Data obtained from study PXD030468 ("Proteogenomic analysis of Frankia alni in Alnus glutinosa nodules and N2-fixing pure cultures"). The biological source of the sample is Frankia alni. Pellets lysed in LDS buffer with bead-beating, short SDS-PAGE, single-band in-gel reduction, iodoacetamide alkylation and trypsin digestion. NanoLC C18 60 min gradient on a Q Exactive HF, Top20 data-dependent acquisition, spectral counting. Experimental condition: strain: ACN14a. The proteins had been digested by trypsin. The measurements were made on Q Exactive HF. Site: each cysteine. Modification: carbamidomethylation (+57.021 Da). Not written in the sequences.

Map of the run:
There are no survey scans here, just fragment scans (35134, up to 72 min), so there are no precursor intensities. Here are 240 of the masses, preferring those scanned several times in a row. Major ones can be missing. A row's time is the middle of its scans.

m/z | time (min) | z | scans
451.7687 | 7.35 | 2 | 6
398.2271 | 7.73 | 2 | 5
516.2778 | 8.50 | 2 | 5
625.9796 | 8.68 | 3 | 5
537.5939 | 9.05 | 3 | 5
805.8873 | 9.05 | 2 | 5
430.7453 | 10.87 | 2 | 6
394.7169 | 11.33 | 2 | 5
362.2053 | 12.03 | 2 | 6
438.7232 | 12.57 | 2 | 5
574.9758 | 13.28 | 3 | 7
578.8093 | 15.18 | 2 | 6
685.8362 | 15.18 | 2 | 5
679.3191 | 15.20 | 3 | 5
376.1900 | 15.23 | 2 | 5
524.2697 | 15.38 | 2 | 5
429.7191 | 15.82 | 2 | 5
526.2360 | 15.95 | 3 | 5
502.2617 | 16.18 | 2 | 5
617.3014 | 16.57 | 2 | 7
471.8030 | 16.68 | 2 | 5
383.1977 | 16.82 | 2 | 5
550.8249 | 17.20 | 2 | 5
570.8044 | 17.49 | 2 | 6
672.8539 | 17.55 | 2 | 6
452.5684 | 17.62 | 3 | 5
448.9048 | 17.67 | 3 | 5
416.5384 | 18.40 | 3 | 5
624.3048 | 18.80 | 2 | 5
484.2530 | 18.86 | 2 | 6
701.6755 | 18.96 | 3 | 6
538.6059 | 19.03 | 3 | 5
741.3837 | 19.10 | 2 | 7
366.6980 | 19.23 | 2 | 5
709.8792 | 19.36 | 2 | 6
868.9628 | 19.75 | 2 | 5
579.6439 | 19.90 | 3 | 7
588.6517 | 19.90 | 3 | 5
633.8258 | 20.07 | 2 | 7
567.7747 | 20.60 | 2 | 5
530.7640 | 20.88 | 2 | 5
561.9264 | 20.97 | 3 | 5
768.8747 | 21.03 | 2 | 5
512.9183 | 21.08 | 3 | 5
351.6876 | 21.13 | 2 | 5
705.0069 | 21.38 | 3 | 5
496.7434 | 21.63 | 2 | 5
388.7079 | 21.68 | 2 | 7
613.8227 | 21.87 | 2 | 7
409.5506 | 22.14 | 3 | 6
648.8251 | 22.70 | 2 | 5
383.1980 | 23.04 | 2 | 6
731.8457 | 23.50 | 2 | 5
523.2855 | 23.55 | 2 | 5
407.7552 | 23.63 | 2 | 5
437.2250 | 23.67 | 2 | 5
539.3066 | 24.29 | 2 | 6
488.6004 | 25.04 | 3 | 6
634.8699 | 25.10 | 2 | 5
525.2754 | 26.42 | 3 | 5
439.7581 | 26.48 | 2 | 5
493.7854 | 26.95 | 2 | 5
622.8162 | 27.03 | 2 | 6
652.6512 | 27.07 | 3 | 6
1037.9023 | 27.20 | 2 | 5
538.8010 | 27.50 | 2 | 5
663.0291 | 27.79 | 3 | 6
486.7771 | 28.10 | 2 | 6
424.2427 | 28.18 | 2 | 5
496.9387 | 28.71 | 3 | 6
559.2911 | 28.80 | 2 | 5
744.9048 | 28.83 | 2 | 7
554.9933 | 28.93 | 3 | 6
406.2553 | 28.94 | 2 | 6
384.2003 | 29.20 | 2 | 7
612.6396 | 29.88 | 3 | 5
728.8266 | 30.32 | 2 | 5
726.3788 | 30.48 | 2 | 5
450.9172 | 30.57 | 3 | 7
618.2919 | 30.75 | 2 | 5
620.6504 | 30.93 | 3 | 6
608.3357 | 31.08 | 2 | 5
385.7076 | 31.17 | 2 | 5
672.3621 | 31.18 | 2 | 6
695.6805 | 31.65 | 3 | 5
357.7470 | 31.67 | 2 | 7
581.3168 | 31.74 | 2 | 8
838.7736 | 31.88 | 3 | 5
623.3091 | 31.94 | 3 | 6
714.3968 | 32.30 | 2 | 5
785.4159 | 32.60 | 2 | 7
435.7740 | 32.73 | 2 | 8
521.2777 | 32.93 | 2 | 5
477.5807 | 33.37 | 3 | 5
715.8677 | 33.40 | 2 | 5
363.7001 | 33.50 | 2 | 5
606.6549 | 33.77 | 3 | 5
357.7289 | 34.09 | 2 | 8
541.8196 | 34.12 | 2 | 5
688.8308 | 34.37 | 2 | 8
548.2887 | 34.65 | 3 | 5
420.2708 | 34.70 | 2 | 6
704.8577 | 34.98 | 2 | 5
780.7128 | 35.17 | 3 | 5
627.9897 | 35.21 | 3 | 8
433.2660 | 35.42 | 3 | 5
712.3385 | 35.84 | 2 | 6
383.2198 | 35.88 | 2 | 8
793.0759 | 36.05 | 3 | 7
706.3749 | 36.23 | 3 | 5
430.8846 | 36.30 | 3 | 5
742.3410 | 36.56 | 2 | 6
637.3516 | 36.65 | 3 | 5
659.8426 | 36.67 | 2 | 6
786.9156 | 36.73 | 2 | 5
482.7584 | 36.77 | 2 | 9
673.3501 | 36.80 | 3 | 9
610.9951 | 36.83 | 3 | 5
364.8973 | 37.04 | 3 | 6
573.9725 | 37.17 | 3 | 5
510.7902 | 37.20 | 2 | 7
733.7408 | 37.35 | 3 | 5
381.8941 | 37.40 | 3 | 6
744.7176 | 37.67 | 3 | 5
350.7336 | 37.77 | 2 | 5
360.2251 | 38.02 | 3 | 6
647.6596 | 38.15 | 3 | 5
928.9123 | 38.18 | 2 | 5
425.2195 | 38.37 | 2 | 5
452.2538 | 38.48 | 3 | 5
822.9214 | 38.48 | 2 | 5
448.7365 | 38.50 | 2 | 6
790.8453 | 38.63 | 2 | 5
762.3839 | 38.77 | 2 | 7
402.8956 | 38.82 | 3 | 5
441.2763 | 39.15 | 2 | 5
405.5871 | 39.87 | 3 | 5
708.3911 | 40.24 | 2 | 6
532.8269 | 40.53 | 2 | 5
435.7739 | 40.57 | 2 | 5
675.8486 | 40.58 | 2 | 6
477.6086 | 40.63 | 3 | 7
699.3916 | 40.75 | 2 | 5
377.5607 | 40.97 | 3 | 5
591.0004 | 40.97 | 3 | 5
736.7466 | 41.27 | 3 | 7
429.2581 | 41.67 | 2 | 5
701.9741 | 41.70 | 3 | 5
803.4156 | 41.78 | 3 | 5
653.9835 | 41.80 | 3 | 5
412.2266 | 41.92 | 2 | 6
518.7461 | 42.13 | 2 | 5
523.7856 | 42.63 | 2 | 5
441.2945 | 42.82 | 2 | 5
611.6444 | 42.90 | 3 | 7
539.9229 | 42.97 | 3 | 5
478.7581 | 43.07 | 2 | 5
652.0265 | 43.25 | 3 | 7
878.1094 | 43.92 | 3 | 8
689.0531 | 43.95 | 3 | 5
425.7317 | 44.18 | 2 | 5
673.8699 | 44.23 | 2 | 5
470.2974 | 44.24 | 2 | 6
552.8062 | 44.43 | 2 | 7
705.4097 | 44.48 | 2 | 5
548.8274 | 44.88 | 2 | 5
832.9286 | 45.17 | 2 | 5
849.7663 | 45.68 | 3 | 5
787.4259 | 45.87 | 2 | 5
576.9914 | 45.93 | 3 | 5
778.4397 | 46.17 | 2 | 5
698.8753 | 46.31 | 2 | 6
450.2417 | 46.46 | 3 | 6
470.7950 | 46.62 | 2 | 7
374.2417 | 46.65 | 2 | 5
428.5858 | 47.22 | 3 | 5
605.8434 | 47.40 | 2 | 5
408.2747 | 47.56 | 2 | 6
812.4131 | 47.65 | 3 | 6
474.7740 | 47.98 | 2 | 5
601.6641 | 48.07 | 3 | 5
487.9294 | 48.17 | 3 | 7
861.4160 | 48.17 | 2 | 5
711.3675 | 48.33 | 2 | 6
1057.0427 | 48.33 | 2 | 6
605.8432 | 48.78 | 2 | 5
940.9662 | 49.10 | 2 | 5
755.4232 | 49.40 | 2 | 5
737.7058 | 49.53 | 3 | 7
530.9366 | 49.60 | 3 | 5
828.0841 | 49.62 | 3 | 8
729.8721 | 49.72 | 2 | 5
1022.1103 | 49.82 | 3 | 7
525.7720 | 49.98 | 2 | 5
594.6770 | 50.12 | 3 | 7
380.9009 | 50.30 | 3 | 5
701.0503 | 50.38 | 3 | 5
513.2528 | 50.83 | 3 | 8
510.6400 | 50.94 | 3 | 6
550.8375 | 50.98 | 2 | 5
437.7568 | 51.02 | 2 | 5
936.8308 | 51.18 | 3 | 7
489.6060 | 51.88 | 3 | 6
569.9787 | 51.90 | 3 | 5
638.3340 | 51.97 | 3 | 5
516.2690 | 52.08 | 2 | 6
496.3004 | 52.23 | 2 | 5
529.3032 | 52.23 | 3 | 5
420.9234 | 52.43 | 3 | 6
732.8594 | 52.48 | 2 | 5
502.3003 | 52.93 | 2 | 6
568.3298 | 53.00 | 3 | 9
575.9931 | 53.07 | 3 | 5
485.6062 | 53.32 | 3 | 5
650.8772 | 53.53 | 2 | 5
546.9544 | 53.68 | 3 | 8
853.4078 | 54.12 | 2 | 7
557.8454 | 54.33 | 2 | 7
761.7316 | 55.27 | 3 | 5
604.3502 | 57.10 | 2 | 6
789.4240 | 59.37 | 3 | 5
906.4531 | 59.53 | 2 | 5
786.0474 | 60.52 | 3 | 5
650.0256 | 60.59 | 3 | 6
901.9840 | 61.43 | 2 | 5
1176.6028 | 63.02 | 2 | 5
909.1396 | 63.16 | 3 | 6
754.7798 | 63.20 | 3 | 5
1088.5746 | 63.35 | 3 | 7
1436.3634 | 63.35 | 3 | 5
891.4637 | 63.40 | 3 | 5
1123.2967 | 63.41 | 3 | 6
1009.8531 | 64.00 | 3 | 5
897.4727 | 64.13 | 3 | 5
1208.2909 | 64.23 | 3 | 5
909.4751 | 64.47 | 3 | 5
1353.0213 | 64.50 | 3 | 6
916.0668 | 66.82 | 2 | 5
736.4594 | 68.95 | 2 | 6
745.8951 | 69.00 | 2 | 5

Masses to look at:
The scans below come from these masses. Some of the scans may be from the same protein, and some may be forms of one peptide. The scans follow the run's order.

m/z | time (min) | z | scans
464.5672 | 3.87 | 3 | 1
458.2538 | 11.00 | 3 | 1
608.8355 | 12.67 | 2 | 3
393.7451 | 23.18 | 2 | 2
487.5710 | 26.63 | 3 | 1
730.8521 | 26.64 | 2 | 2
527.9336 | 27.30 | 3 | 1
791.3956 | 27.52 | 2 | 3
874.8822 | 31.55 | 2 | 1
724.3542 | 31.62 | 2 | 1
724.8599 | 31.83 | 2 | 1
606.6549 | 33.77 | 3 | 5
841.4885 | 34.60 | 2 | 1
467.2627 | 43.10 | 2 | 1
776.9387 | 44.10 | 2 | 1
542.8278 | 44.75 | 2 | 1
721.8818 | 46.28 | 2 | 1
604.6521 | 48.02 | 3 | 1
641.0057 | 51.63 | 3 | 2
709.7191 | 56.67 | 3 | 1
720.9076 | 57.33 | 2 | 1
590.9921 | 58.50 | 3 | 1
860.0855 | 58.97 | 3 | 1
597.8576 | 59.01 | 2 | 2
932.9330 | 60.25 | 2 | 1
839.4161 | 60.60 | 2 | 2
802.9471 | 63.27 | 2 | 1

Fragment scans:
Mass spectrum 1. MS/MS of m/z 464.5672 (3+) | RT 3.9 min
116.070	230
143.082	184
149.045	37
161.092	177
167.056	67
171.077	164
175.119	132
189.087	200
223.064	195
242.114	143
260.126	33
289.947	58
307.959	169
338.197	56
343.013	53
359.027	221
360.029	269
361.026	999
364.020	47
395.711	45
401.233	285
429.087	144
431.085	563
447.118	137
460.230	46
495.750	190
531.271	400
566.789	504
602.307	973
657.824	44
Peptide candidates: {"STAAAAEDESKRR": "high"}
From: Cellulose-binding protein (FRAAL5914, Q0RDD0)
Ions assigned:
116.070	230	?
143.082	184	internal-AA
149.045	37	?
161.092	177	a(2)
167.056	67	?
171.077	164	b(2)-H2O
175.119	132	y(1)
189.087	200	b(2)
223.064	195	?
242.114	143	b(3)-H2O
260.126	33	b(3)
289.947	58	?
307.959	169	?
338.197	56	y(5)^2
343.013	53	?
359.027	221	?
360.029	269	?
361.026	999	?
364.020	47	?
395.711	45	y(6)^2
401.233	285	?
429.087	144	?
431.085	563	?
447.118	137	?
460.230	46	y(7)^2
495.750	190	y(8)^2
531.271	400	y(9)^2
566.789	504	y(10)^2
602.307	973	y(11)^2
657.824	44	?

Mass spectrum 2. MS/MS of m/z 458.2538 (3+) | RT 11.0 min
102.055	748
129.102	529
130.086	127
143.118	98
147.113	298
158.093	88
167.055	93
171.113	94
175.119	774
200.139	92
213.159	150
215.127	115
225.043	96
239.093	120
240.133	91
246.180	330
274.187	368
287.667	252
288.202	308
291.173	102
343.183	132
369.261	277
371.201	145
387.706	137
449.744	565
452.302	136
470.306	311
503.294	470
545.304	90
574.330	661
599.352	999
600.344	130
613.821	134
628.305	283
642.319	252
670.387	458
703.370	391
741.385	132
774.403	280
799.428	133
Peptide candidates: {"RIVTEAEAAREK": "fairly high"}
From: Cellulose-binding protein (FRAAL5914, Q0RDD0)
Ions assigned:
102.055	748	immonium E
129.102	529	y(1)-H2O
130.086	127	y(1)-NH3
143.118	98	?
147.113	298	y(1)
158.093	88	?
167.055	93	?
171.113	94	?
175.119	774	?
200.139	92	?
213.159	150	internal-IV
215.127	115	?
225.043	96	?
239.093	120	?
240.133	91	?
246.180	330	?
274.187	368	?
287.667	252	y(5)^2
288.202	308	?
291.173	102	b(5)-H2O^2
343.183	132	y(6)-H2O^2
369.261	277	b(3)
371.201	145	?
387.706	137	y(7)^2
449.744	565	?
452.302	136	b(4)-H2O
470.306	311	b(4)
503.294	470	y(4)
545.304	90	?
574.330	661	y(5)
599.352	999	b(5)
600.344	130	?
613.821	134	b(11)^2
628.305	283	?
642.319	252	?
670.387	458	b(6)
703.370	391	y(6)
741.385	132	?
774.403	280	y(7)
799.428	133	b(7)

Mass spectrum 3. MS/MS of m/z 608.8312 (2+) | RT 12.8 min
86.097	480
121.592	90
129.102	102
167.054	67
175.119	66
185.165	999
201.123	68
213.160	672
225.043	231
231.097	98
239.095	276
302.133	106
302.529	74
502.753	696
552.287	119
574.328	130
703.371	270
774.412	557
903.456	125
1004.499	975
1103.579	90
Against scan 2, the neutral mass is about 156.09 Da lighter. Recurring here: scan 2's y(5), y(6) and y(7).
Peptide candidates: {"IVTEAEAAREK": "high"}
From: Cellulose-binding protein (FRAAL5914, Q0RDD0)
Ions assigned:
86.097	480	immonium L/I
121.592	90	?
129.102	102	y(1)-H2O
167.054	67	?
175.119	66	?
185.165	999	a(2)
201.123	68	internal-VT
213.160	672	b(2)
225.043	231	?
231.097	98	internal-TE
239.095	276	?
302.133	106	internal-TEA
302.529	74	?
502.753	696	y(9)^2
552.287	119	y(10)^2
574.328	130	y(5)
703.371	270	y(6)
774.412	557	y(7)
903.456	125	y(8)
1004.499	975	y(9)
1103.579	90	y(10)

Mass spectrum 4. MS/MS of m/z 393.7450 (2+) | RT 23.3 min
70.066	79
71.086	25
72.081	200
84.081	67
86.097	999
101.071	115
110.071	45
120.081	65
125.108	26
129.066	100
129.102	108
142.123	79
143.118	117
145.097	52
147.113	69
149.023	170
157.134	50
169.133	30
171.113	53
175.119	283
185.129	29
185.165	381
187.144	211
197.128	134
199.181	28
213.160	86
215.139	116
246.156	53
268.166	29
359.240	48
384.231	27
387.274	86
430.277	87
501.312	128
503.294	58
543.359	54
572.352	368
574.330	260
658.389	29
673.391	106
Peptide candidates: {"LTAAAIAR": "high"}
From: 3-hydroxyacyl-CoA dehydrogenase type II (Short-chain type dehydrogenase/reductase) (FRAAL3518, Q0RJZ9)
Ions assigned:
70.066	79	?
71.086	25	?
72.081	200	?
84.081	67	?
86.097	999	immonium L/I
101.071	115	?
110.071	45	?
120.081	65	?
125.108	26	?
129.066	100	?
129.102	108	?
142.123	79	?
143.118	117	?
145.097	52	?
147.113	69	?
149.023	170	?
157.134	50	internal-AI-CO
169.133	30	?
171.113	53	?
175.119	283	y(1)
185.129	29	internal-AI
185.165	381	?
187.144	211	a(2)
197.128	134	b(2)-H2O
199.181	28	?
213.160	86	?
215.139	116	b(2)
246.156	53	y(2)
268.166	29	b(3)-H2O
359.240	48	y(3)
384.231	27	?
387.274	86	?
430.277	87	y(4)
501.312	128	y(5)
503.294	58	?
543.359	54	?
572.352	368	y(6)
574.330	260	?
658.389	29	?
673.391	106	?

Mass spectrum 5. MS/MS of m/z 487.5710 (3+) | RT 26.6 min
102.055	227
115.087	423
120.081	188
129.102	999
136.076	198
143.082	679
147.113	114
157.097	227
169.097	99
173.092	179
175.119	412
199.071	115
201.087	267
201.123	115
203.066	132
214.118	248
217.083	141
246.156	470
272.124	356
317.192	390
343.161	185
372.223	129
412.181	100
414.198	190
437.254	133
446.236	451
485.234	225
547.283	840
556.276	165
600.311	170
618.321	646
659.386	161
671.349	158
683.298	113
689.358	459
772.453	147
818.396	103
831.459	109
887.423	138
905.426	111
Peptide candidates: {"AAAEAAASEAATEAAR": "high"}
From: Cellulose-binding protein (FRAAL5914, Q0RDD0)
Ions assigned:
102.055	227	immonium E
115.087	423	a(2)
120.081	188	?
129.102	999	?
136.076	198	?
143.082	679	b(2)
147.113	114	?
157.097	227	?
169.097	99	?
173.092	179	internal-AT
175.119	412	y(1)
199.071	115	internal-SE-H2O
201.087	267	internal-AE
201.123	115	?
203.066	132	?
214.118	248	b(3)
217.083	141	internal-SE
246.156	470	y(2)
272.124	356	internal-AAE
317.192	390	y(3)
343.161	185	b(4)
372.223	129	?
412.181	100	?
414.198	190	b(5)
437.254	133	?
446.236	451	y(4)
485.234	225	b(6)
547.283	840	y(5)
556.276	165	b(7)
600.311	170	y(6)-H2O
618.321	646	y(6)
659.386	161	?
671.349	158	y(7)-H2O
683.298	113	?
689.358	459	y(7)
772.453	147	?
818.396	103	y(8)
831.459	109	?
887.423	138	y(9)-H2O
905.426	111	y(9)

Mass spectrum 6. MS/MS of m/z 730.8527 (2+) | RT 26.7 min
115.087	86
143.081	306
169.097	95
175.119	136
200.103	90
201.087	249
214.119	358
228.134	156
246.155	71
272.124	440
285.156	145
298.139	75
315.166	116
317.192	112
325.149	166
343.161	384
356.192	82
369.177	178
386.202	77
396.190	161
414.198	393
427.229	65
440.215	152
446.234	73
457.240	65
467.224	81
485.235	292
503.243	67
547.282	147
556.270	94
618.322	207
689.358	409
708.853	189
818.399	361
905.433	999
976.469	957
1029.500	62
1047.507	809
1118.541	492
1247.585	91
The same neutral mass as scan 5, at another charge and at about the same time. Recurring here: that scan's y(2), y(3), y(4), y(5), y(6), y(7), y(8) and y(9).
Peptide candidates: {"AAAEAAASEAATEAAR": "high"}
From: Cellulose-binding protein (FRAAL5914, Q0RDD0)
Ions assigned:
115.087	86	a(2)
143.081	306	b(2)
169.097	95	?
175.119	136	y(1)
200.103	90	?
201.087	249	internal-AE
214.119	358	b(3)
228.134	156	?
246.155	71	y(2)
272.124	440	internal-AAE
285.156	145	?
298.139	75	?
315.166	116	a(4)
317.192	112	y(3)
325.149	166	b(4)-H2O
343.161	384	b(4)
356.192	82	?
369.177	178	?
386.202	77	a(5)
396.190	161	b(5)-H2O
414.198	393	b(5)
427.229	65	?
440.215	152	?
446.234	73	y(4)
457.240	65	a(6)
467.224	81	b(6)-H2O
485.235	292	b(6)
503.243	67	?
547.282	147	y(5)
556.270	94	b(7)
618.322	207	y(6)
689.358	409	y(7)
708.853	189	?
818.399	361	y(8)
905.433	999	y(9)
976.469	957	y(10)
1029.500	62	y(11)-H2O
1047.507	809	y(11)
1118.541	492	y(12)
1247.585	91	y(13)

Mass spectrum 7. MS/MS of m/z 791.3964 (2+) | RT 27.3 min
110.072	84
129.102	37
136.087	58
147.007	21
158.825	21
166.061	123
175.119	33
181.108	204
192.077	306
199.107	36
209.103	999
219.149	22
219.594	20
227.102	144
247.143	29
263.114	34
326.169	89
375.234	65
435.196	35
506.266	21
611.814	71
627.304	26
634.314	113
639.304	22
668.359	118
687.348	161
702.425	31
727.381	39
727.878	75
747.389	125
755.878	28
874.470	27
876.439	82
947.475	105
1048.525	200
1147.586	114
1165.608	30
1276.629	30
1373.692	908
Peptide candidates: {"AHPEVTAEIGSDTVR": "high"}
From: Uncharacterized protein (FRAAL4025, Q0RIK1)
Ions assigned:
110.072	84	immonium H
129.102	37	?
136.087	58	?
147.007	21	?
158.825	21	?
166.061	123	?
175.119	33	y(1)
181.108	204	a(2)
192.077	306	?
199.107	36	internal-PE-CO
209.103	999	b(2)
219.149	22	?
219.594	20	?
227.102	144	internal-PE
247.143	29	?
263.114	34	?
326.169	89	internal-PEV
375.234	65	y(3)
435.196	35	b(4)
506.266	21	?
611.814	71	?
627.304	26	?
634.314	113	y(6)
639.304	22	?
668.359	118	?
687.348	161	y(13)^2
702.425	31	?
727.381	39	?
727.878	75	?
747.389	125	y(7)
755.878	28	y(14)^2
874.470	27	?
876.439	82	y(8)
947.475	105	y(9)
1048.525	200	y(10)
1147.586	114	y(11)
1165.608	30	?
1276.629	30	y(12)
1373.692	908	y(13)

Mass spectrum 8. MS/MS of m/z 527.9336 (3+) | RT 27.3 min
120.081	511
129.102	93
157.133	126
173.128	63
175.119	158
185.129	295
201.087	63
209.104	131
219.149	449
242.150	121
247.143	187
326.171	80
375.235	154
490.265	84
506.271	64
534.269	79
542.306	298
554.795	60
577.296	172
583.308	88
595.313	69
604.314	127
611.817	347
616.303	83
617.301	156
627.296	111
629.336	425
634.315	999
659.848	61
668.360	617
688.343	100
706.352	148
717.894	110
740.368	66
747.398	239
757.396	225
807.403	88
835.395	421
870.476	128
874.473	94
Same neutral mass as scan 7, at another charge and at about the same time. Recurring here: that scan's b(2), y(1), y(3), y(6) and y(7).
Peptide candidates: {"AHPEVTAEIGSDTVR": "high"}
From: Uncharacterized protein (FRAAL4025, Q0RIK1)
Ions assigned:
120.081	511	?
129.102	93	?
157.133	126	?
173.128	63	?
175.119	158	y(1)
185.129	295	?
201.087	63	?
209.104	131	b(2)
219.149	449	?
242.150	121	?
247.143	187	?
326.171	80	internal-PEV
375.235	154	y(3)
490.265	84	y(4)
506.271	64	a(5)
534.269	79	b(5)
542.306	298	?
554.795	60	?
577.296	172	y(5)
583.308	88	?
595.313	69	?
604.314	127	?
611.817	347	?
616.303	83	y(6)-H2O
617.301	156	b(6)-H2O
627.296	111	internal-PEVTAE
629.336	425	?
634.315	999	y(6)
659.848	61	?
668.360	617	?
688.343	100	b(7)-H2O
706.352	148	b(7)
717.894	110	?
740.368	66	?
747.398	239	y(7)
757.396	225	?
807.403	88	a(8)
835.395	421	b(8)
870.476	128	?
874.473	94	?

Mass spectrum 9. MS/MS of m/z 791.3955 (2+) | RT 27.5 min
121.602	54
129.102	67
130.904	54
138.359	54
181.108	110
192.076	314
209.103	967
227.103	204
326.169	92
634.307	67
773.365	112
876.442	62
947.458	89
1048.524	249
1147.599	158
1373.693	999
The same precursor as scan 7 and at about the same time. Recurring here: that scan's b(2), y(6), y(8), y(10), y(11) and y(13).
Peptide candidates: {"AHPEVTAEIGSDTVR": "fairly high"}
From: Uncharacterized protein (FRAAL4025, Q0RIK1)
Ions assigned:
121.602	54	?
129.102	67	?
130.904	54	?
138.359	54	?
181.108	110	a(2)
192.076	314	?
209.103	967	b(2)
227.103	204	internal-PE
326.169	92	internal-PEV
634.307	67	y(6)
773.365	112	?
876.442	62	y(8)
947.458	89	?
1048.524	249	y(10)
1147.599	158	y(11)
1373.693	999	y(13)

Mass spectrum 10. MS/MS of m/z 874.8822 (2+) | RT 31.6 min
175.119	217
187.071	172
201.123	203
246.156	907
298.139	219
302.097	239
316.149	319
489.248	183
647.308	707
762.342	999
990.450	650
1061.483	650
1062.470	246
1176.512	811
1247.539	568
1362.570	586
Peptide candidates: {"LSDADADADIDASGADAR": "high"}
From: GTPase Obg (obg, Q0RPF6)
Ions assigned:
175.119	217	y(1)
187.071	172	internal-DA
201.123	203	b(2)
246.156	907	y(2)
298.139	219	b(3)-H2O
302.097	239	internal-DAD
316.149	319	b(3)
489.248	183	y(5)
647.308	707	y(7)
762.342	999	y(8)
990.450	650	y(10)
1061.483	650	y(11)
1062.470	246	?
1176.512	811	y(12)
1247.539	568	y(13)
1362.570	586	y(14)

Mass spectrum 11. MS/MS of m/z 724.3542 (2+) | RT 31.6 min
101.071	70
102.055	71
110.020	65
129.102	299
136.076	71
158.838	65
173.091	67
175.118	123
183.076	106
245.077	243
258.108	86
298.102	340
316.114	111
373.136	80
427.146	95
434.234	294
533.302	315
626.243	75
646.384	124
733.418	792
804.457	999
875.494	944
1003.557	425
Peptide candidates: {"EADEQAASIVSTAR": "high"}
From: Cellulose-binding protein (FRAAL5914, Q0RDD0)
Ions assigned:
101.071	70	immonium Q
102.055	71	a(1)
110.020	65	?
129.102	299	?
136.076	71	?
158.838	65	?
173.091	67	a(2)
175.118	123	y(1)
183.076	106	b(2)-H2O
245.077	243	internal-DE
258.108	86	internal-EQ
298.102	340	b(3)-H2O
316.114	111	b(3)
373.136	80	internal-DEQ
427.146	95	b(4)-H2O
434.234	294	y(4)
533.302	315	y(5)
626.243	75	b(6)-H2O
646.384	124	y(6)
733.418	792	y(7)
804.457	999	y(8)
875.494	944	y(9)
1003.557	425	y(10)

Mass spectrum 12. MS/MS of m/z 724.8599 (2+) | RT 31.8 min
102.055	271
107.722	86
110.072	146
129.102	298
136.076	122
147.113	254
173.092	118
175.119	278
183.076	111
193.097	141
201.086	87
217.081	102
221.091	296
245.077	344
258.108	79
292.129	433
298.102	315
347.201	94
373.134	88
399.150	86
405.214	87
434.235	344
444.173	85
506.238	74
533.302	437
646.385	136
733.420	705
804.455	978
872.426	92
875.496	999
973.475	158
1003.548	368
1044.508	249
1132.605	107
Peptide candidates: {"EADEQAASIVSTAR selected as M+1": "high"}
From: Cellulose-binding protein (FRAAL5914, Q0RDD0)
Ions assigned:
102.055	271	a(1)
107.722	86	?
110.072	146	?
129.102	298	?
136.076	122	?
147.113	254	?
173.092	118	a(2)
175.119	278	y(1)
183.076	111	b(2)-H2O
193.097	141	?
201.086	87	b(2)
217.081	102	internal-DE-CO
221.091	296	?
245.077	344	internal-DE
258.108	79	internal-EQ
292.129	433	?
298.102	315	b(3)-H2O
347.201	94	y(3)
373.134	88	internal-DEQ
399.150	86	?
405.214	87	?
434.235	344	y(4)
444.173	85	internal-ADEQ
506.238	74	?
533.302	437	y(5)
646.385	136	y(6)
733.420	705	y(7)
804.455	978	y(8)
872.426	92	?
875.496	999	y(9)
973.475	158	?
1003.548	368	y(10)
1044.508	249	?
1132.605	107	y(11)

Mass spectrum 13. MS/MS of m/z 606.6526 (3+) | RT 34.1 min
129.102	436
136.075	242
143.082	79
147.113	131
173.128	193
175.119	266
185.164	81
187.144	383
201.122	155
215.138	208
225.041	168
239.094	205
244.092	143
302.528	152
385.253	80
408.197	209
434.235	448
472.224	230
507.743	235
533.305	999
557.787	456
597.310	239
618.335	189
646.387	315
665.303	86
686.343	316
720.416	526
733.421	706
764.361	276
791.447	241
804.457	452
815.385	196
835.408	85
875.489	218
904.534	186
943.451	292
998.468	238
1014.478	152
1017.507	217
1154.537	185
Relative to scan 11, the neutral mass is about 370.24 Da heavier. Recurring here: scan 11's y(1), y(4), y(5), y(6), y(7), y(8) and y(9). Shifted by that mass: that scan's b(3) to 686.343 (b(6) here).
Peptide candidates: {"TLREADEQAASIVSTAR": "high"}
From: Cellulose-binding protein (FRAAL5914, Q0RDD0)
Ions assigned:
129.102	436	?
136.075	242	?
143.082	79	internal-AA
147.113	131	?
173.128	193	internal-SI-CO
175.119	266	y(1)
185.164	81	?
187.144	383	a(2)
201.122	155	internal-SI
215.138	208	b(2)
225.041	168	?
239.094	205	?
244.092	143	?
302.528	152	?
385.253	80	?
408.197	209	b(7)^2
434.235	448	y(4)
472.224	230	b(8)^2
507.743	235	b(9)^2
533.305	999	y(5)
557.787	456	y(11)-H2O^2
597.310	239	?
618.335	189	?
646.387	315	y(6)
665.303	86	?
686.343	316	b(6)
720.416	526	?
733.421	706	y(7)
764.361	276	?
791.447	241	?
804.457	452	y(8)
815.385	196	b(7)
835.408	85	?
875.489	218	y(9)
904.534	186	?
943.451	292	b(8)
998.468	238	?
1014.478	152	b(9)
1017.507	217	?
1154.537	185	b(11)-H2O

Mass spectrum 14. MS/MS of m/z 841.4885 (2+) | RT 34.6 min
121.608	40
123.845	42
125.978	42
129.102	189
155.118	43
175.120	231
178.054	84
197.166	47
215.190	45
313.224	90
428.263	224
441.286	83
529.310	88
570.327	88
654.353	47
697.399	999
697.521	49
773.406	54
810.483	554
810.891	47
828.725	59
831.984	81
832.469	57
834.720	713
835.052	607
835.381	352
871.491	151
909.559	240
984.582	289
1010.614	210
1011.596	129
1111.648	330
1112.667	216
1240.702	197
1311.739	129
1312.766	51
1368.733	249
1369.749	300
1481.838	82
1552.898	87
Peptide candidates: {"KAIGAETTVLPAPASVR selected as M+1": "high"}
From: Cellulose-binding protein (FRAAL5914, Q0RDD0)
Ions assigned:
121.608	40	?
123.845	42	?
125.978	42	?
129.102	189	?
155.118	43	?
175.120	231	y(1)
178.054	84	?
197.166	47	?
215.190	45	?
313.224	90	b(3)
428.263	224	?
441.286	83	b(5)
529.310	88	y(5)
570.327	88	b(6)
654.353	47	b(7)-NH3
697.399	999	y(7)
697.521	49	?
773.406	54	?
810.483	554	y(8)
810.891	47	?
828.725	59	?
831.984	81	parent-H2O^2
832.469	57	parent-NH3^2
834.720	713	?
835.052	607	?
835.381	352	?
871.491	151	b(9)
909.559	240	y(9)
984.582	289	b(10)
1010.614	210	y(10)
1011.596	129	?
1111.648	330	y(11)
1112.667	216	?
1240.702	197	y(12)
1311.739	129	y(13)
1312.766	51	?
1368.733	249	y(14)
1369.749	300	?
1481.838	82	y(15)
1552.898	87	y(16)

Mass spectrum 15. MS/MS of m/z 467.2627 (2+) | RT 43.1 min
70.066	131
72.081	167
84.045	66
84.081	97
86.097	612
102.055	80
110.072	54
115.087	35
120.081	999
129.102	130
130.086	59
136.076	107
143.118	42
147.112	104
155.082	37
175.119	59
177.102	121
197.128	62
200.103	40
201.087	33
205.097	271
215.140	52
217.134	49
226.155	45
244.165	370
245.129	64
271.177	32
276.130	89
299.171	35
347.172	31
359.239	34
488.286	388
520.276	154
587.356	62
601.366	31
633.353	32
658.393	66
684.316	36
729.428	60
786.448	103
Peptide candidates: {"FGAAVPFPK": "high"}
From: 3-hydroxyacyl-CoA dehydrogenase type II (Short-chain type dehydrogenase/reductase) (FRAAL3518, Q0RJZ9)
Ions assigned:
70.066	131	immonium P
72.081	167	immonium V
84.045	66	?
84.081	97	immonium K-NH3
86.097	612	?
102.055	80	?
110.072	54	?
115.087	35	?
120.081	999	immonium F
129.102	130	y(1)-H2O
130.086	59	y(1)-NH3
136.076	107	?
143.118	42	?
147.112	104	y(1)
155.082	37	?
175.119	59	?
177.102	121	a(2)
197.128	62	internal-VP
200.103	40	internal-GAA
201.087	33	?
205.097	271	b(2)
215.140	52	?
217.134	49	internal-PF-CO
226.155	45	y(2)-H2O
244.165	370	y(2)
245.129	64	internal-PF
271.177	32	?
276.130	89	b(3)
299.171	35	internal-GAAV
347.172	31	b(4)
359.239	34	?
488.286	388	y(4)
520.276	154	?
587.356	62	y(5)
601.366	31	?
633.353	32	?
658.393	66	y(6)
684.316	36	?
729.428	60	y(7)
786.448	103	y(8)

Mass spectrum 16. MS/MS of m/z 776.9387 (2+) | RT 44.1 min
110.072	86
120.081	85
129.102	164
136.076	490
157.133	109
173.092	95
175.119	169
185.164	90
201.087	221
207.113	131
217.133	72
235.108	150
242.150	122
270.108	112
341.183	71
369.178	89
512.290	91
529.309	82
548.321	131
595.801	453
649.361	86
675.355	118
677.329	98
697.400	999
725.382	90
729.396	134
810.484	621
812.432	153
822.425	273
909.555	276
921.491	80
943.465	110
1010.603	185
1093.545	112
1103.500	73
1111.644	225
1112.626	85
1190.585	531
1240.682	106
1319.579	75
Peptide candidates: {"AIGAETTVLPAPASVR": "high"}
From: Cellulose-binding protein (FRAAL5914, Q0RDD0)
Ions assigned:
110.072	86	?
120.081	85	?
129.102	164	?
136.076	490	?
157.133	109	a(2)
173.092	95	internal-AE-CO
175.119	169	y(1)
185.164	90	?
201.087	221	internal-AE
207.113	131	?
217.133	72	?
235.108	150	?
242.150	122	b(3)
270.108	112	?
341.183	71	?
369.178	89	?
512.290	91	?
529.309	82	y(5)
548.321	131	?
595.801	453	?
649.361	86	?
675.355	118	?
677.329	98	?
697.400	999	y(7)
725.382	90	b(8)-H2O
729.396	134	?
810.484	621	y(8)
812.432	153	?
822.425	273	?
909.555	276	y(9)
921.491	80	?
943.465	110	?
1010.603	185	y(10)
1093.545	112	?
1103.500	73	?
1111.644	225	y(11)
1112.626	85	?
1190.585	531	?
1240.682	106	y(12)
1319.579	75	?

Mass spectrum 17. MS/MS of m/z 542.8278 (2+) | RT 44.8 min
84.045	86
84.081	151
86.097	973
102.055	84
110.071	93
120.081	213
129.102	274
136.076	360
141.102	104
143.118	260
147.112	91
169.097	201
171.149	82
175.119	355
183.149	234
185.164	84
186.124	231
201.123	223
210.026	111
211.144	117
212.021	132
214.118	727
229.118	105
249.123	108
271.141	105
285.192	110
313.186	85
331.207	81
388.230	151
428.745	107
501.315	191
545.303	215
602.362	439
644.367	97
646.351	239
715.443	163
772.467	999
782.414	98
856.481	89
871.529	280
Peptide candidates: {"GGVVGLTLAAAR": "high"}
From: 3-hydroxyacyl-CoA dehydrogenase type II (Short-chain type dehydrogenase/reductase) (FRAAL3518, Q0RJZ9)
Ions assigned:
84.045	86	?
84.081	151	?
86.097	973	immonium L/I
102.055	84	?
110.071	93	?
120.081	213	?
129.102	274	?
136.076	360	?
141.102	104	?
143.118	260	?
147.112	91	?
169.097	201	?
171.149	82	?
175.119	355	y(1)
183.149	234	?
185.164	84	?
186.124	231	a(3)
201.123	223	?
210.026	111	?
211.144	117	?
212.021	132	?
214.118	727	b(3)
229.118	105	?
249.123	108	?
271.141	105	?
285.192	110	a(4)
313.186	85	b(4)
331.207	81	?
388.230	151	y(4)
428.745	107	?
501.315	191	y(5)
545.303	215	?
602.362	439	y(6)
644.367	97	?
646.351	239	?
715.443	163	y(7)
772.467	999	y(8)
782.414	98	?
856.481	89	?
871.529	280	y(9)

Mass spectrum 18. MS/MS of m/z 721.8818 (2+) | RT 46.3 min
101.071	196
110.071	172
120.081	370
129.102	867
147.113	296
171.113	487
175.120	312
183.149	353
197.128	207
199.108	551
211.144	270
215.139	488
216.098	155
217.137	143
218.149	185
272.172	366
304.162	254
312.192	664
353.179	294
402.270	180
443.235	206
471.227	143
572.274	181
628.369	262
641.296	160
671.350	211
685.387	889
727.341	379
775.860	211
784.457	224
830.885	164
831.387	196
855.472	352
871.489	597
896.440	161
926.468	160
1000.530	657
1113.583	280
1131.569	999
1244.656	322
Peptide candidates: {"TPIMESVGPEALAK": "high"}
From: 3-hydroxyacyl-CoA dehydrogenase type II (Short-chain type dehydrogenase/reductase) (FRAAL3518, Q0RJZ9)
Ions assigned:
101.071	196	?
110.071	172	?
120.081	370	?
129.102	867	y(1)-H2O
147.113	296	y(1)
171.113	487	a(2)
175.120	312	?
183.149	353	internal-PI-CO
197.128	207	?
199.108	551	b(2)
211.144	270	internal-PI
215.139	488	?
216.098	155	?
217.137	143	?
218.149	185	y(2)
272.172	366	?
304.162	254	?
312.192	664	b(3)
353.179	294	?
402.270	180	y(4)
443.235	206	b(4)
471.227	143	internal-PIME
572.274	181	b(5)
628.369	262	y(6)
641.296	160	b(6)-H2O
671.350	211	?
685.387	889	y(7)
727.341	379	?
775.860	211	?
784.457	224	y(8)
830.885	164	?
831.387	196	?
855.472	352	?
871.489	597	y(9)
896.440	161	?
926.468	160	?
1000.530	657	y(10)
1113.583	280	?
1131.569	999	y(11)
1244.656	322	y(12)

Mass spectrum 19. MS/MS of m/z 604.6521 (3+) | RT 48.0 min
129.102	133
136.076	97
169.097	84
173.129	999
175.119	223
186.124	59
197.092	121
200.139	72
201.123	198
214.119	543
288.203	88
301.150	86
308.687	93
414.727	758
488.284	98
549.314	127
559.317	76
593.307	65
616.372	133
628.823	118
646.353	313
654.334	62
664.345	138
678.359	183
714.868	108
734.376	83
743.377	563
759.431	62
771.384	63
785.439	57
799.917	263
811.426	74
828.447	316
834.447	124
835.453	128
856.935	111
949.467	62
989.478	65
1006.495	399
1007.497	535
Peptide candidates: {"VNIGTAALEDPDWVRR": "high"}
From: 1-(5-phosphoribosyl)-5-[(5-phosphoribosylamino)methylideneamino] imidazole-4-carboxamide isomerase (hisA, Q0RFX1)
Ions assigned:
129.102	133	?
136.076	97	?
169.097	84	?
173.129	999	?
175.119	223	y(1)
186.124	59	a(2)
197.092	121	b(2)-NH3
200.139	72	?
201.123	198	?
214.119	543	b(2)
288.203	88	?
301.150	86	internal-GTAA
308.687	93	y(4)^2
414.727	758	y(6)^2
488.284	98	?
549.314	127	?
559.317	76	?
593.307	65	y(9)^2
616.372	133	y(4)
628.823	118	y(10)^2
646.353	313	?
654.334	62	internal-PDWVR
664.345	138	y(11)^2
678.359	183	?
714.868	108	y(12)^2
734.376	83	y(13)-H2O^2
743.377	563	y(13)^2
759.431	62	?
771.384	63	?
785.439	57	?
799.917	263	y(14)^2
811.426	74	y(6)-NH3
828.447	316	y(6)
834.447	124	?
835.453	128	?
856.935	111	y(15)^2
949.467	62	?
989.478	65	?
1006.495	399	?
1007.497	535	?

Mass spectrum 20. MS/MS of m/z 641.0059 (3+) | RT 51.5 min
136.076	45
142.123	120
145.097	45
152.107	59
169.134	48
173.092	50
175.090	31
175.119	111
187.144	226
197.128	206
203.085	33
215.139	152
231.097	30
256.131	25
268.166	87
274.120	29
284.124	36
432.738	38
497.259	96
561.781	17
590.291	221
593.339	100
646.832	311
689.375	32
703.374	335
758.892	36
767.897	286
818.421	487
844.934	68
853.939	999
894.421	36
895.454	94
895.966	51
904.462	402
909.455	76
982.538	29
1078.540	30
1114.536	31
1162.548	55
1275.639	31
Peptide candidates: {"LTATEILGEERDAIYAR": "high"}
From: Uncharacterized protein (FRAAL4025, Q0RIK1)
Ions assigned:
136.076	45	immonium Y
142.123	120	?
145.097	45	internal-TA-CO
152.107	59	?
169.134	48	?
173.092	50	internal-TA
175.090	31	?
175.119	111	y(1)
187.144	226	a(2)
197.128	206	b(2)-H2O
203.085	33	?
215.139	152	b(2)
231.097	30	internal-TE
256.131	25	?
268.166	87	b(3)-H2O
274.120	29	?
284.124	36	?
432.738	38	y(7)^2
497.259	96	y(8)^2
561.781	17	y(9)^2
590.291	221	y(10)^2
593.339	100	y(5)
646.832	311	y(11)^2
689.375	32	?
703.374	335	y(12)^2
758.892	36	y(13)-H2O^2
767.897	286	y(13)^2
818.421	487	y(14)^2
844.934	68	y(15)-H2O^2
853.939	999	y(15)^2
894.421	36	?
895.454	94	y(16)-H2O^2
895.966	51	?
904.462	402	y(16)^2
909.455	76	?
982.538	29	?
1078.540	30	?
1114.536	31	?
1162.548	55	y(10)-NH3
1275.639	31	y(11)-NH3

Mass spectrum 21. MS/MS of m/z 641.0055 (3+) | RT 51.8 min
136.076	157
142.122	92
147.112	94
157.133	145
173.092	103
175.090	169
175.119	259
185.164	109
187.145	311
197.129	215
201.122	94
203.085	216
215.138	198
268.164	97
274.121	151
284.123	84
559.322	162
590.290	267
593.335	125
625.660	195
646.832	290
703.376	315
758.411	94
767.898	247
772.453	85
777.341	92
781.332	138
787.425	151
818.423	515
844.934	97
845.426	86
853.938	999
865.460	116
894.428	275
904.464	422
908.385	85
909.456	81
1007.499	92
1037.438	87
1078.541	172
Same precursor as scan 20 and at about the same time. Shared peaks include that scan's y(5), y(10)^2, y(11)^2, y(12)^2, y(13)^2, y(14)^2, y(15)^2 and y(16)^2.
Peptide candidates: {"LTATEILGEERDAIYAR": "high"}
From: Uncharacterized protein (FRAAL4025, Q0RIK1)
Ions assigned:
136.076	157	immonium Y
142.122	92	?
147.112	94	?
157.133	145	?
173.092	103	internal-TA
175.090	169	?
175.119	259	y(1)
185.164	109	?
187.145	311	a(2)
197.129	215	b(2)-H2O
201.122	94	?
203.085	216	?
215.138	198	b(2)
268.164	97	b(3)-H2O
274.121	151	?
284.123	84	?
559.322	162	?
590.290	267	y(10)^2
593.335	125	y(5)
625.660	195	?
646.832	290	y(11)^2
703.376	315	y(12)^2
758.411	94	?
767.898	247	y(13)^2
772.453	85	?
777.341	92	?
781.332	138	?
787.425	151	?
818.423	515	y(14)^2
844.934	97	y(15)-H2O^2
845.426	86	y(15)-NH3^2
853.938	999	y(15)^2
865.460	116	?
894.428	275	?
904.464	422	y(16)^2
908.385	85	?
909.456	81	?
1007.499	92	?
1037.438	87	?
1078.541	172	?

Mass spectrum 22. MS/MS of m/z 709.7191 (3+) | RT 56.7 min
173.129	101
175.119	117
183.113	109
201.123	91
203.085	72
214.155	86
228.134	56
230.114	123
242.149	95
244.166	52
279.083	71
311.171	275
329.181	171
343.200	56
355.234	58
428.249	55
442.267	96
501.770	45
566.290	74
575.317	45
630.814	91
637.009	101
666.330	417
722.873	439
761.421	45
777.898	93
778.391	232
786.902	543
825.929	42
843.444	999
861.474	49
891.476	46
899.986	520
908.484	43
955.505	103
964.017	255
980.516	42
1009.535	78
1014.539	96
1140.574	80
Peptide candidates: {"VTQILQLAEEEAATVRAER": "high"}
From: Cellulose-binding protein (FRAAL5914, Q0RDD0)
Ions assigned:
173.129	101	a(2)
175.119	117	y(1)
183.113	109	b(2)-H2O
201.123	91	b(2)
203.085	72	?
214.155	86	internal-QI-CO
228.134	56	?
230.114	123	internal-TQ
242.149	95	internal-QI
244.166	52	?
279.083	71	?
311.171	275	b(3)-H2O
329.181	171	b(3)
343.200	56	internal-TQI
355.234	58	internal-QIL
428.249	55	?
442.267	96	b(4)
501.770	45	y(9)^2
566.290	74	y(10)^2
575.317	45	?
630.814	91	y(11)^2
637.009	101	?
666.330	417	y(12)^2
722.873	439	y(13)^2
761.421	45	?
777.898	93	y(14)-H2O^2
778.391	232	y(14)-NH3^2
786.902	543	y(14)^2
825.929	42	?
843.444	999	y(15)^2
861.474	49	?
891.476	46	y(16)-NH3^2
899.986	520	y(16)^2
908.484	43	?
955.505	103	y(17)-NH3^2
964.017	255	y(17)^2
980.516	42	?
1009.535	78	?
1014.539	96	y(18)^2
1140.574	80	?

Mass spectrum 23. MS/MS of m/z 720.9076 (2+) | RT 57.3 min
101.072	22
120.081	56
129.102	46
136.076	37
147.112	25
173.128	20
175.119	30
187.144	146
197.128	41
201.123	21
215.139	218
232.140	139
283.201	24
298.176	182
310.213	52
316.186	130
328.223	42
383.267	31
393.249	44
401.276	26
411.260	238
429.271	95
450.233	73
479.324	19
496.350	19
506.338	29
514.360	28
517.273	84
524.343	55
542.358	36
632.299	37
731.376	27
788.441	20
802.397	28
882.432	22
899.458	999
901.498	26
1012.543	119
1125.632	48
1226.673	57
Peptide candidates: {"TLTLLPAVDVADGR": "high"}
From: 1-(5-phosphoribosyl)-5-[(5-phosphoribosylamino)methylideneamino] imidazole-4-carboxamide isomerase (hisA, Q0RFX1)
Ions assigned:
101.072	22	?
120.081	56	?
129.102	46	?
136.076	37	?
147.112	25	?
173.128	20	?
175.119	30	y(1)
187.144	146	a(2)
197.128	41	b(2)-H2O
201.123	21	?
215.139	218	b(2)
232.140	139	y(2)
283.201	24	?
298.176	182	b(3)-H2O
310.213	52	internal-LTL-H2O
316.186	130	b(3)
328.223	42	internal-LTL
383.267	31	?
393.249	44	?
401.276	26	a(4)
411.260	238	b(4)-H2O
429.271	95	b(4)
450.233	73	y(9)^2
479.324	19	?
496.350	19	?
506.338	29	?
514.360	28	a(5)
517.273	84	y(5)
524.343	55	b(5)-H2O
542.358	36	b(5)
632.299	37	y(6)
731.376	27	?
788.441	20	?
802.397	28	y(8)
882.432	22	y(9)-NH3
899.458	999	y(9)
901.498	26	?
1012.543	119	y(10)
1125.632	48	y(11)
1226.673	57	y(12)

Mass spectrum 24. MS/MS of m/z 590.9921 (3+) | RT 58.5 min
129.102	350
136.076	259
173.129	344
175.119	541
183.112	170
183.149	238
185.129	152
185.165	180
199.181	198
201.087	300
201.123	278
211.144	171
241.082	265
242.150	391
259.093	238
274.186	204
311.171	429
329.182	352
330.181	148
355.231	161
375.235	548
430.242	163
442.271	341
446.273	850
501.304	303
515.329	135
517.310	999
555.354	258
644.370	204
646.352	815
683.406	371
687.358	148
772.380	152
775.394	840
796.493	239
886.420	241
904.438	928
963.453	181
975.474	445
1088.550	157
Compared with scan 22, the neutral mass is about 356.18 Da lighter. Shared peaks include scan 22's b(2), b(3), b(4) and y(1).
Peptide candidates: {"VTQILQLAEEEAATVR": "high"}
From: Cellulose-binding protein (FRAAL5914, Q0RDD0)
Ions assigned:
129.102	350	?
136.076	259	?
173.129	344	a(2)
175.119	541	y(1)
183.112	170	b(2)-H2O
183.149	238	?
185.129	152	internal-LA
185.165	180	?
199.181	198	?
201.087	300	internal-AE
201.123	278	b(2)
211.144	171	?
241.082	265	internal-EE-H2O
242.150	391	internal-QI
259.093	238	internal-EE
274.186	204	y(2)
311.171	429	b(3)-H2O
329.182	352	b(3)
330.181	148	?
355.231	161	internal-QIL
375.235	548	y(3)
430.242	163	?
442.271	341	b(4)
446.273	850	y(4)
501.304	303	?
515.329	135	?
517.310	999	y(5)
555.354	258	b(5)
644.370	204	?
646.352	815	y(6)
683.406	371	b(6)
687.358	148	?
772.380	152	?
775.394	840	y(7)
796.493	239	b(7)
886.420	241	y(8)-H2O
904.438	928	y(8)
963.453	181	?
975.474	445	y(9)
1088.550	157	y(10)

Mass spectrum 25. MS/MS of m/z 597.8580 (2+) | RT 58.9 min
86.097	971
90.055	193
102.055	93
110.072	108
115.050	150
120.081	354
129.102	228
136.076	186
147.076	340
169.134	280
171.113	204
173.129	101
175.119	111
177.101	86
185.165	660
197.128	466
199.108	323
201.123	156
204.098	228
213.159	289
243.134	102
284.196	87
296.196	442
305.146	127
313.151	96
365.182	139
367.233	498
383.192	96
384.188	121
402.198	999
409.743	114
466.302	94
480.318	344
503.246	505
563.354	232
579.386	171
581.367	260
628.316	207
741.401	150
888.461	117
Peptide candidates: {"VIPVVALTPTGGA": "high"}
From: Uncharacterized protein (FRAAL4025, Q0RIK1)
Ions assigned:
86.097	971	immonium L/I
90.055	193	y(1)
102.055	93	?
110.072	108	?
115.050	150	internal-GG
120.081	354	?
129.102	228	?
136.076	186	?
147.076	340	y(2)
169.134	280	internal-PV-CO
171.113	204	internal-VA
173.129	101	?
175.119	111	?
177.101	86	?
185.165	660	a(2)
197.128	466	internal-PV
199.108	323	internal-TP
201.123	156	?
204.098	228	y(3)
213.159	289	b(2)
243.134	102	?
284.196	87	internal-VAL
296.196	442	internal-PVV
305.146	127	y(4)
313.151	96	internal-PTGG
365.182	139	?
367.233	498	internal-PVVA
383.192	96	?
384.188	121	y(5)-H2O
402.198	999	y(5)
409.743	114	?
466.302	94	?
480.318	344	internal-PVVAL
503.246	505	y(6)
563.354	232	?
579.386	171	b(6)
581.367	260	internal-PVVALT
628.316	207	?
741.401	150	?
888.461	117	?

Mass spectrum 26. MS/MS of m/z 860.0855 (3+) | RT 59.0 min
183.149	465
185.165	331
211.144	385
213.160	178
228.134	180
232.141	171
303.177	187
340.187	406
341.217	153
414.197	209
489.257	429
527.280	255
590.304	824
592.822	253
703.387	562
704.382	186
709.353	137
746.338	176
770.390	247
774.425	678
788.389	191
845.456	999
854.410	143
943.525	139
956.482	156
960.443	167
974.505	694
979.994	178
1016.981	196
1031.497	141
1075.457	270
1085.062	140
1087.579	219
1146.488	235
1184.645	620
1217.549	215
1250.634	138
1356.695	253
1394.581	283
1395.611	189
Peptide candidates: {"LVQGEAGSETSYGDPLEAALTWQR": "high"}
From: 1-(5-phosphoribosyl)-5-[(5-phosphoribosylamino)methylideneamino] imidazole-4-carboxamide isomerase (hisA, Q0RFX1)
Ions assigned:
183.149	465	internal-PL-CO
185.165	331	a(2)
211.144	385	internal-PL
213.160	178	b(2)
228.134	180	internal-VQ
232.141	171	?
303.177	187	y(2)
340.187	406	internal-PLE
341.217	153	b(3)
414.197	209	internal-VQGE
489.257	429	y(3)
527.280	255	b(5)
590.304	824	y(4)
592.822	253	y(10)^2
703.387	562	y(5)
704.382	186	?
709.353	137	?
746.338	176	?
770.390	247	?
774.425	678	y(6)
788.389	191	?
845.456	999	y(7)
854.410	143	y(15)^2
943.525	139	?
956.482	156	y(8)-H2O
960.443	167	?
974.505	694	y(8)
979.994	178	?
1016.981	196	?
1031.497	141	?
1075.457	270	?
1085.062	140	?
1087.579	219	y(9)
1146.488	235	?
1184.645	620	y(10)
1217.549	215	?
1250.634	138	?
1356.695	253	y(12)
1394.581	283	?
1395.611	189	?

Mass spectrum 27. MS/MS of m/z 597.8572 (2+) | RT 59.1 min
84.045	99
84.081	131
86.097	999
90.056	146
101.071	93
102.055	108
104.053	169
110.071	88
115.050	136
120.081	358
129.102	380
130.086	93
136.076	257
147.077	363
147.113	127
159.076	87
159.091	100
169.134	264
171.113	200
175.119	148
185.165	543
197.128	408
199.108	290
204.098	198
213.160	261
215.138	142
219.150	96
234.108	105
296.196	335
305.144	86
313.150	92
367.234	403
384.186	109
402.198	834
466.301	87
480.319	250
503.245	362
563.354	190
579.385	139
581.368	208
The same precursor as scan 25 and at about the same time. Shared peaks include scan 25's b(2), b(6), y(1), y(2), y(3), y(4), y(5) and y(6).
Peptide candidates: {"VIPVVALTPTGGA": "high"}
From: Uncharacterized protein (FRAAL4025, Q0RIK1)
Ions assigned:
84.045	99	?
84.081	131	?
86.097	999	immonium L/I
90.056	146	y(1)
101.071	93	?
102.055	108	?
104.053	169	?
110.071	88	?
115.050	136	internal-GG
120.081	358	?
129.102	380	?
130.086	93	?
136.076	257	?
147.077	363	y(2)
147.113	127	?
159.076	87	internal-TG
159.091	100	?
169.134	264	internal-PV-CO
171.113	200	internal-VA
175.119	148	?
185.165	543	a(2)
197.128	408	internal-PV
199.108	290	internal-TP
204.098	198	y(3)
213.160	261	b(2)
215.138	142	internal-LT
219.150	96	?
234.108	105	?
296.196	335	internal-PVV
305.144	86	y(4)
313.150	92	internal-PTGG
367.234	403	internal-PVVA
384.186	109	y(5)-H2O
402.198	834	y(5)
466.301	87	?
480.319	250	internal-PVVAL
503.245	362	y(6)
563.354	190	?
579.385	139	b(6)
581.368	208	internal-PVVALT

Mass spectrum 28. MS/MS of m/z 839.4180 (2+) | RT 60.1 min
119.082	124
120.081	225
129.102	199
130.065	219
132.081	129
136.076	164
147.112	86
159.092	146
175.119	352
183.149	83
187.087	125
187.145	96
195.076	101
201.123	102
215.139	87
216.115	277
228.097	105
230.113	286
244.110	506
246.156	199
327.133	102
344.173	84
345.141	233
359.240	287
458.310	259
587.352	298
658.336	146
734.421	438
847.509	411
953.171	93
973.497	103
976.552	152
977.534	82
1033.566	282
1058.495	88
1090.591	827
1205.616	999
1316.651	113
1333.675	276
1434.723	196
Peptide candidates: {"GWTQDGGELFEVLAR": "high"}
From: 1-(5-phosphoribosyl)-5-[(5-phosphoribosylamino)methylideneamino] imidazole-4-carboxamide isomerase (hisA, Q0RFX1)
Ions assigned:
119.082	124	?
120.081	225	immonium F
129.102	199	?
130.065	219	?
132.081	129	?
136.076	164	?
147.112	86	?
159.092	146	immonium W
175.119	352	y(1)
183.149	83	?
187.087	125	?
187.145	96	?
195.076	101	?
201.123	102	?
215.139	87	?
216.115	277	a(2)
228.097	105	?
230.113	286	internal-TQ
244.110	506	b(2)
246.156	199	y(2)
327.133	102	?
344.173	84	?
345.141	233	internal-TQD
359.240	287	y(3)
458.310	259	y(4)
587.352	298	y(5)
658.336	146	y(12)-H2O^2
734.421	438	y(6)
847.509	411	y(7)
953.171	93	?
973.497	103	?
976.552	152	y(8)
977.534	82	?
1033.566	282	y(9)
1058.495	88	?
1090.591	827	y(10)
1205.616	999	y(11)
1316.651	113	y(12)-NH3
1333.675	276	y(12)
1434.723	196	y(13)

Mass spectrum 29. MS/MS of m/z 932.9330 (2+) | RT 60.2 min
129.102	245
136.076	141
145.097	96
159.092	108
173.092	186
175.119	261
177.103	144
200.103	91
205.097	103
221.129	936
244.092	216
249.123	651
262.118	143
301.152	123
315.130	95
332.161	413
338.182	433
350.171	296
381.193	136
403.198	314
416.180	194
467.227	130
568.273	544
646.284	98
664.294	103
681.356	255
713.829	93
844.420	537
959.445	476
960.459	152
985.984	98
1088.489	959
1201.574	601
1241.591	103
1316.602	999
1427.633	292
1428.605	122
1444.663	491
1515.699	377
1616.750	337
Peptide candidates: {"TFTAQDIEDYITEYR": "high"}
From: Uncharacterized protein (FRAAL4025, Q0RIK1)
Ions assigned:
129.102	245	?
136.076	141	immonium Y
145.097	96	internal-TA-CO
159.092	108	?
173.092	186	internal-TA
175.119	261	y(1)
177.103	144	?
200.103	91	internal-AQ
205.097	103	?
221.129	936	a(2)
244.092	216	internal-QD
249.123	651	b(2)
262.118	143	?
301.152	123	internal-TAQ
315.130	95	internal-AQD
332.161	413	b(3)-H2O
338.182	433	y(2)
350.171	296	b(3)
381.193	136	?
403.198	314	b(4)-H2O
416.180	194	internal-TAQD
467.227	130	y(3)
568.273	544	y(4)
646.284	98	b(6)-H2O
664.294	103	b(6)
681.356	255	y(5)
713.829	93	y(11)-H2O^2
844.420	537	y(6)
959.445	476	y(7)
960.459	152	?
985.984	98	?
1088.489	959	y(8)
1201.574	601	y(9)
1241.591	103	?
1316.602	999	y(10)
1427.633	292	y(11)-NH3
1428.605	122	?
1444.663	491	y(11)
1515.699	377	y(12)
1616.750	337	y(13)

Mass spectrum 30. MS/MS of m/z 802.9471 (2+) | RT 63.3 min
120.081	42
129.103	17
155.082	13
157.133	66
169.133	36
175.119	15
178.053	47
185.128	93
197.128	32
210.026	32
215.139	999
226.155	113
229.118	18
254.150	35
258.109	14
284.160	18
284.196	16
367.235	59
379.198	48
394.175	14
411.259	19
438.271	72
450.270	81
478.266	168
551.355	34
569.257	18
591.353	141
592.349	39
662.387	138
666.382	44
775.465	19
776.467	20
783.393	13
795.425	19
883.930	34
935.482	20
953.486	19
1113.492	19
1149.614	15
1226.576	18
Peptide candidates: no peptide assigned

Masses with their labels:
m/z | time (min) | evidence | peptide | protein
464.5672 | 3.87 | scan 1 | STAAAAEDESKRR | Cellulose-binding protein (Q0RDD0)
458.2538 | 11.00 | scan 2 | RIVTEAEAAREK | Cellulose-binding protein (Q0RDD0)
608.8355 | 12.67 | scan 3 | IVTEAEAAREK | Cellulose-binding protein (Q0RDD0)
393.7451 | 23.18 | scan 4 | LTAAAIAR | 3-hydroxyacyl-CoA dehydrogenase type II (Short-chain type dehydrogenase/reductase) (Q0RJZ9)
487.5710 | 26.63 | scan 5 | AAAEAAASEAATEAAR | Cellulose-binding protein (Q0RDD0)
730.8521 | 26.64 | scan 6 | AAAEAAASEAATEAAR | Cellulose-binding protein (Q0RDD0)
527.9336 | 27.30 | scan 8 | AHPEVTAEIGSDTVR | Uncharacterized protein (Q0RIK1)
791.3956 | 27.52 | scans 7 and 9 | AHPEVTAEIGSDTVR | Uncharacterized protein (Q0RIK1)
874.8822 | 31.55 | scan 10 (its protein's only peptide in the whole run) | LSDADADADIDASGADAR | obg (rests on one peptide)
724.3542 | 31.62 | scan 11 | EADEQAASIVSTAR | Cellulose-binding protein (Q0RDD0)
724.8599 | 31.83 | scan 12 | EADEQAASIVSTAR selected as M+1 | Cellulose-binding protein (Q0RDD0)
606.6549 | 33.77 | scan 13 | TLREADEQAASIVSTAR | Cellulose-binding protein (Q0RDD0)
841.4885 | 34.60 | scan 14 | KAIGAETTVLPAPASVR selected as M+1 | Cellulose-binding protein (Q0RDD0)
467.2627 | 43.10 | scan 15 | FGAAVPFPK | 3-hydroxyacyl-CoA dehydrogenase type II (Short-chain type dehydrogenase/reductase) (Q0RJZ9)
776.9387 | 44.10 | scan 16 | AIGAETTVLPAPASVR | Cellulose-binding protein (Q0RDD0)
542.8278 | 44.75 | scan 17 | GGVVGLTLAAAR | 3-hydroxyacyl-CoA dehydrogenase type II (Short-chain type dehydrogenase/reductase) (Q0RJZ9)
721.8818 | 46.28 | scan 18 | TPIMESVGPEALAK | 3-hydroxyacyl-CoA dehydrogenase type II (Short-chain type dehydrogenase/reductase) (Q0RJZ9)
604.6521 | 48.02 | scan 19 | VNIGTAALEDPDWVRR | hisA
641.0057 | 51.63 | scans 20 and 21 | LTATEILGEERDAIYAR | Uncharacterized protein (Q0RIK1)
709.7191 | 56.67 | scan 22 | VTQILQLAEEEAATVRAER | Cellulose-binding protein (Q0RDD0)
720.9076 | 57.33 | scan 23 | TLTLLPAVDVADGR | hisA
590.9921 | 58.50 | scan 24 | VTQILQLAEEEAATVR | Cellulose-binding protein (Q0RDD0)
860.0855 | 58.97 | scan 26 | LVQGEAGSETSYGDPLEAALTWQR | hisA
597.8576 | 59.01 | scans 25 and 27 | VIPVVALTPTGGA | Uncharacterized protein (Q0RIK1)
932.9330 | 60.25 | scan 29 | TFTAQDIEDYITEYR | Uncharacterized protein (Q0RIK1)
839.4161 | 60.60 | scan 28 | GWTQDGGELFEVLAR | hisA
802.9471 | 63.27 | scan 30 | unknown | -

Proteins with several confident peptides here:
- Scans 1, 2, 3, 5, 6, 11, 12, 13, 14, 16, 22 and 24: 10 peptides of Cellulose-binding protein (FRAAL5914, Q0RDD0). These scans cover residues 51-66, 85-103, 116-144, 156-168 and 220-236 of its 238 residues.
- Scans 4, 15, 17 and 18: 4 peptides of 3-hydroxyacyl-CoA dehydrogenase type II (Short-chain type dehydrogenase/reductase) (FRAAL3518, Q0RJZ9). These scans cover residues 125-132, 167-178 and 197-219 of its 256 residues.
- Scans 7, 8, 9, 20, 21, 25, 27 and 29: 4 peptides of Uncharacterized protein (FRAAL4025, Q0RIK1). These scans cover residues 5-19, 84-115 and 133-145 of its 145 residues.
- Scans 19, 23, 26 and 28: 4 peptides of 1-(5-phosphoribosyl)-5-[(5-phosphoribosylamino)methylideneamino] imidazole-4-carboxamide isomerase (hisA, Q0RFX1). These scans cover residues 5-18, 22-45, 103-118 and 142-156 of its 245 residues.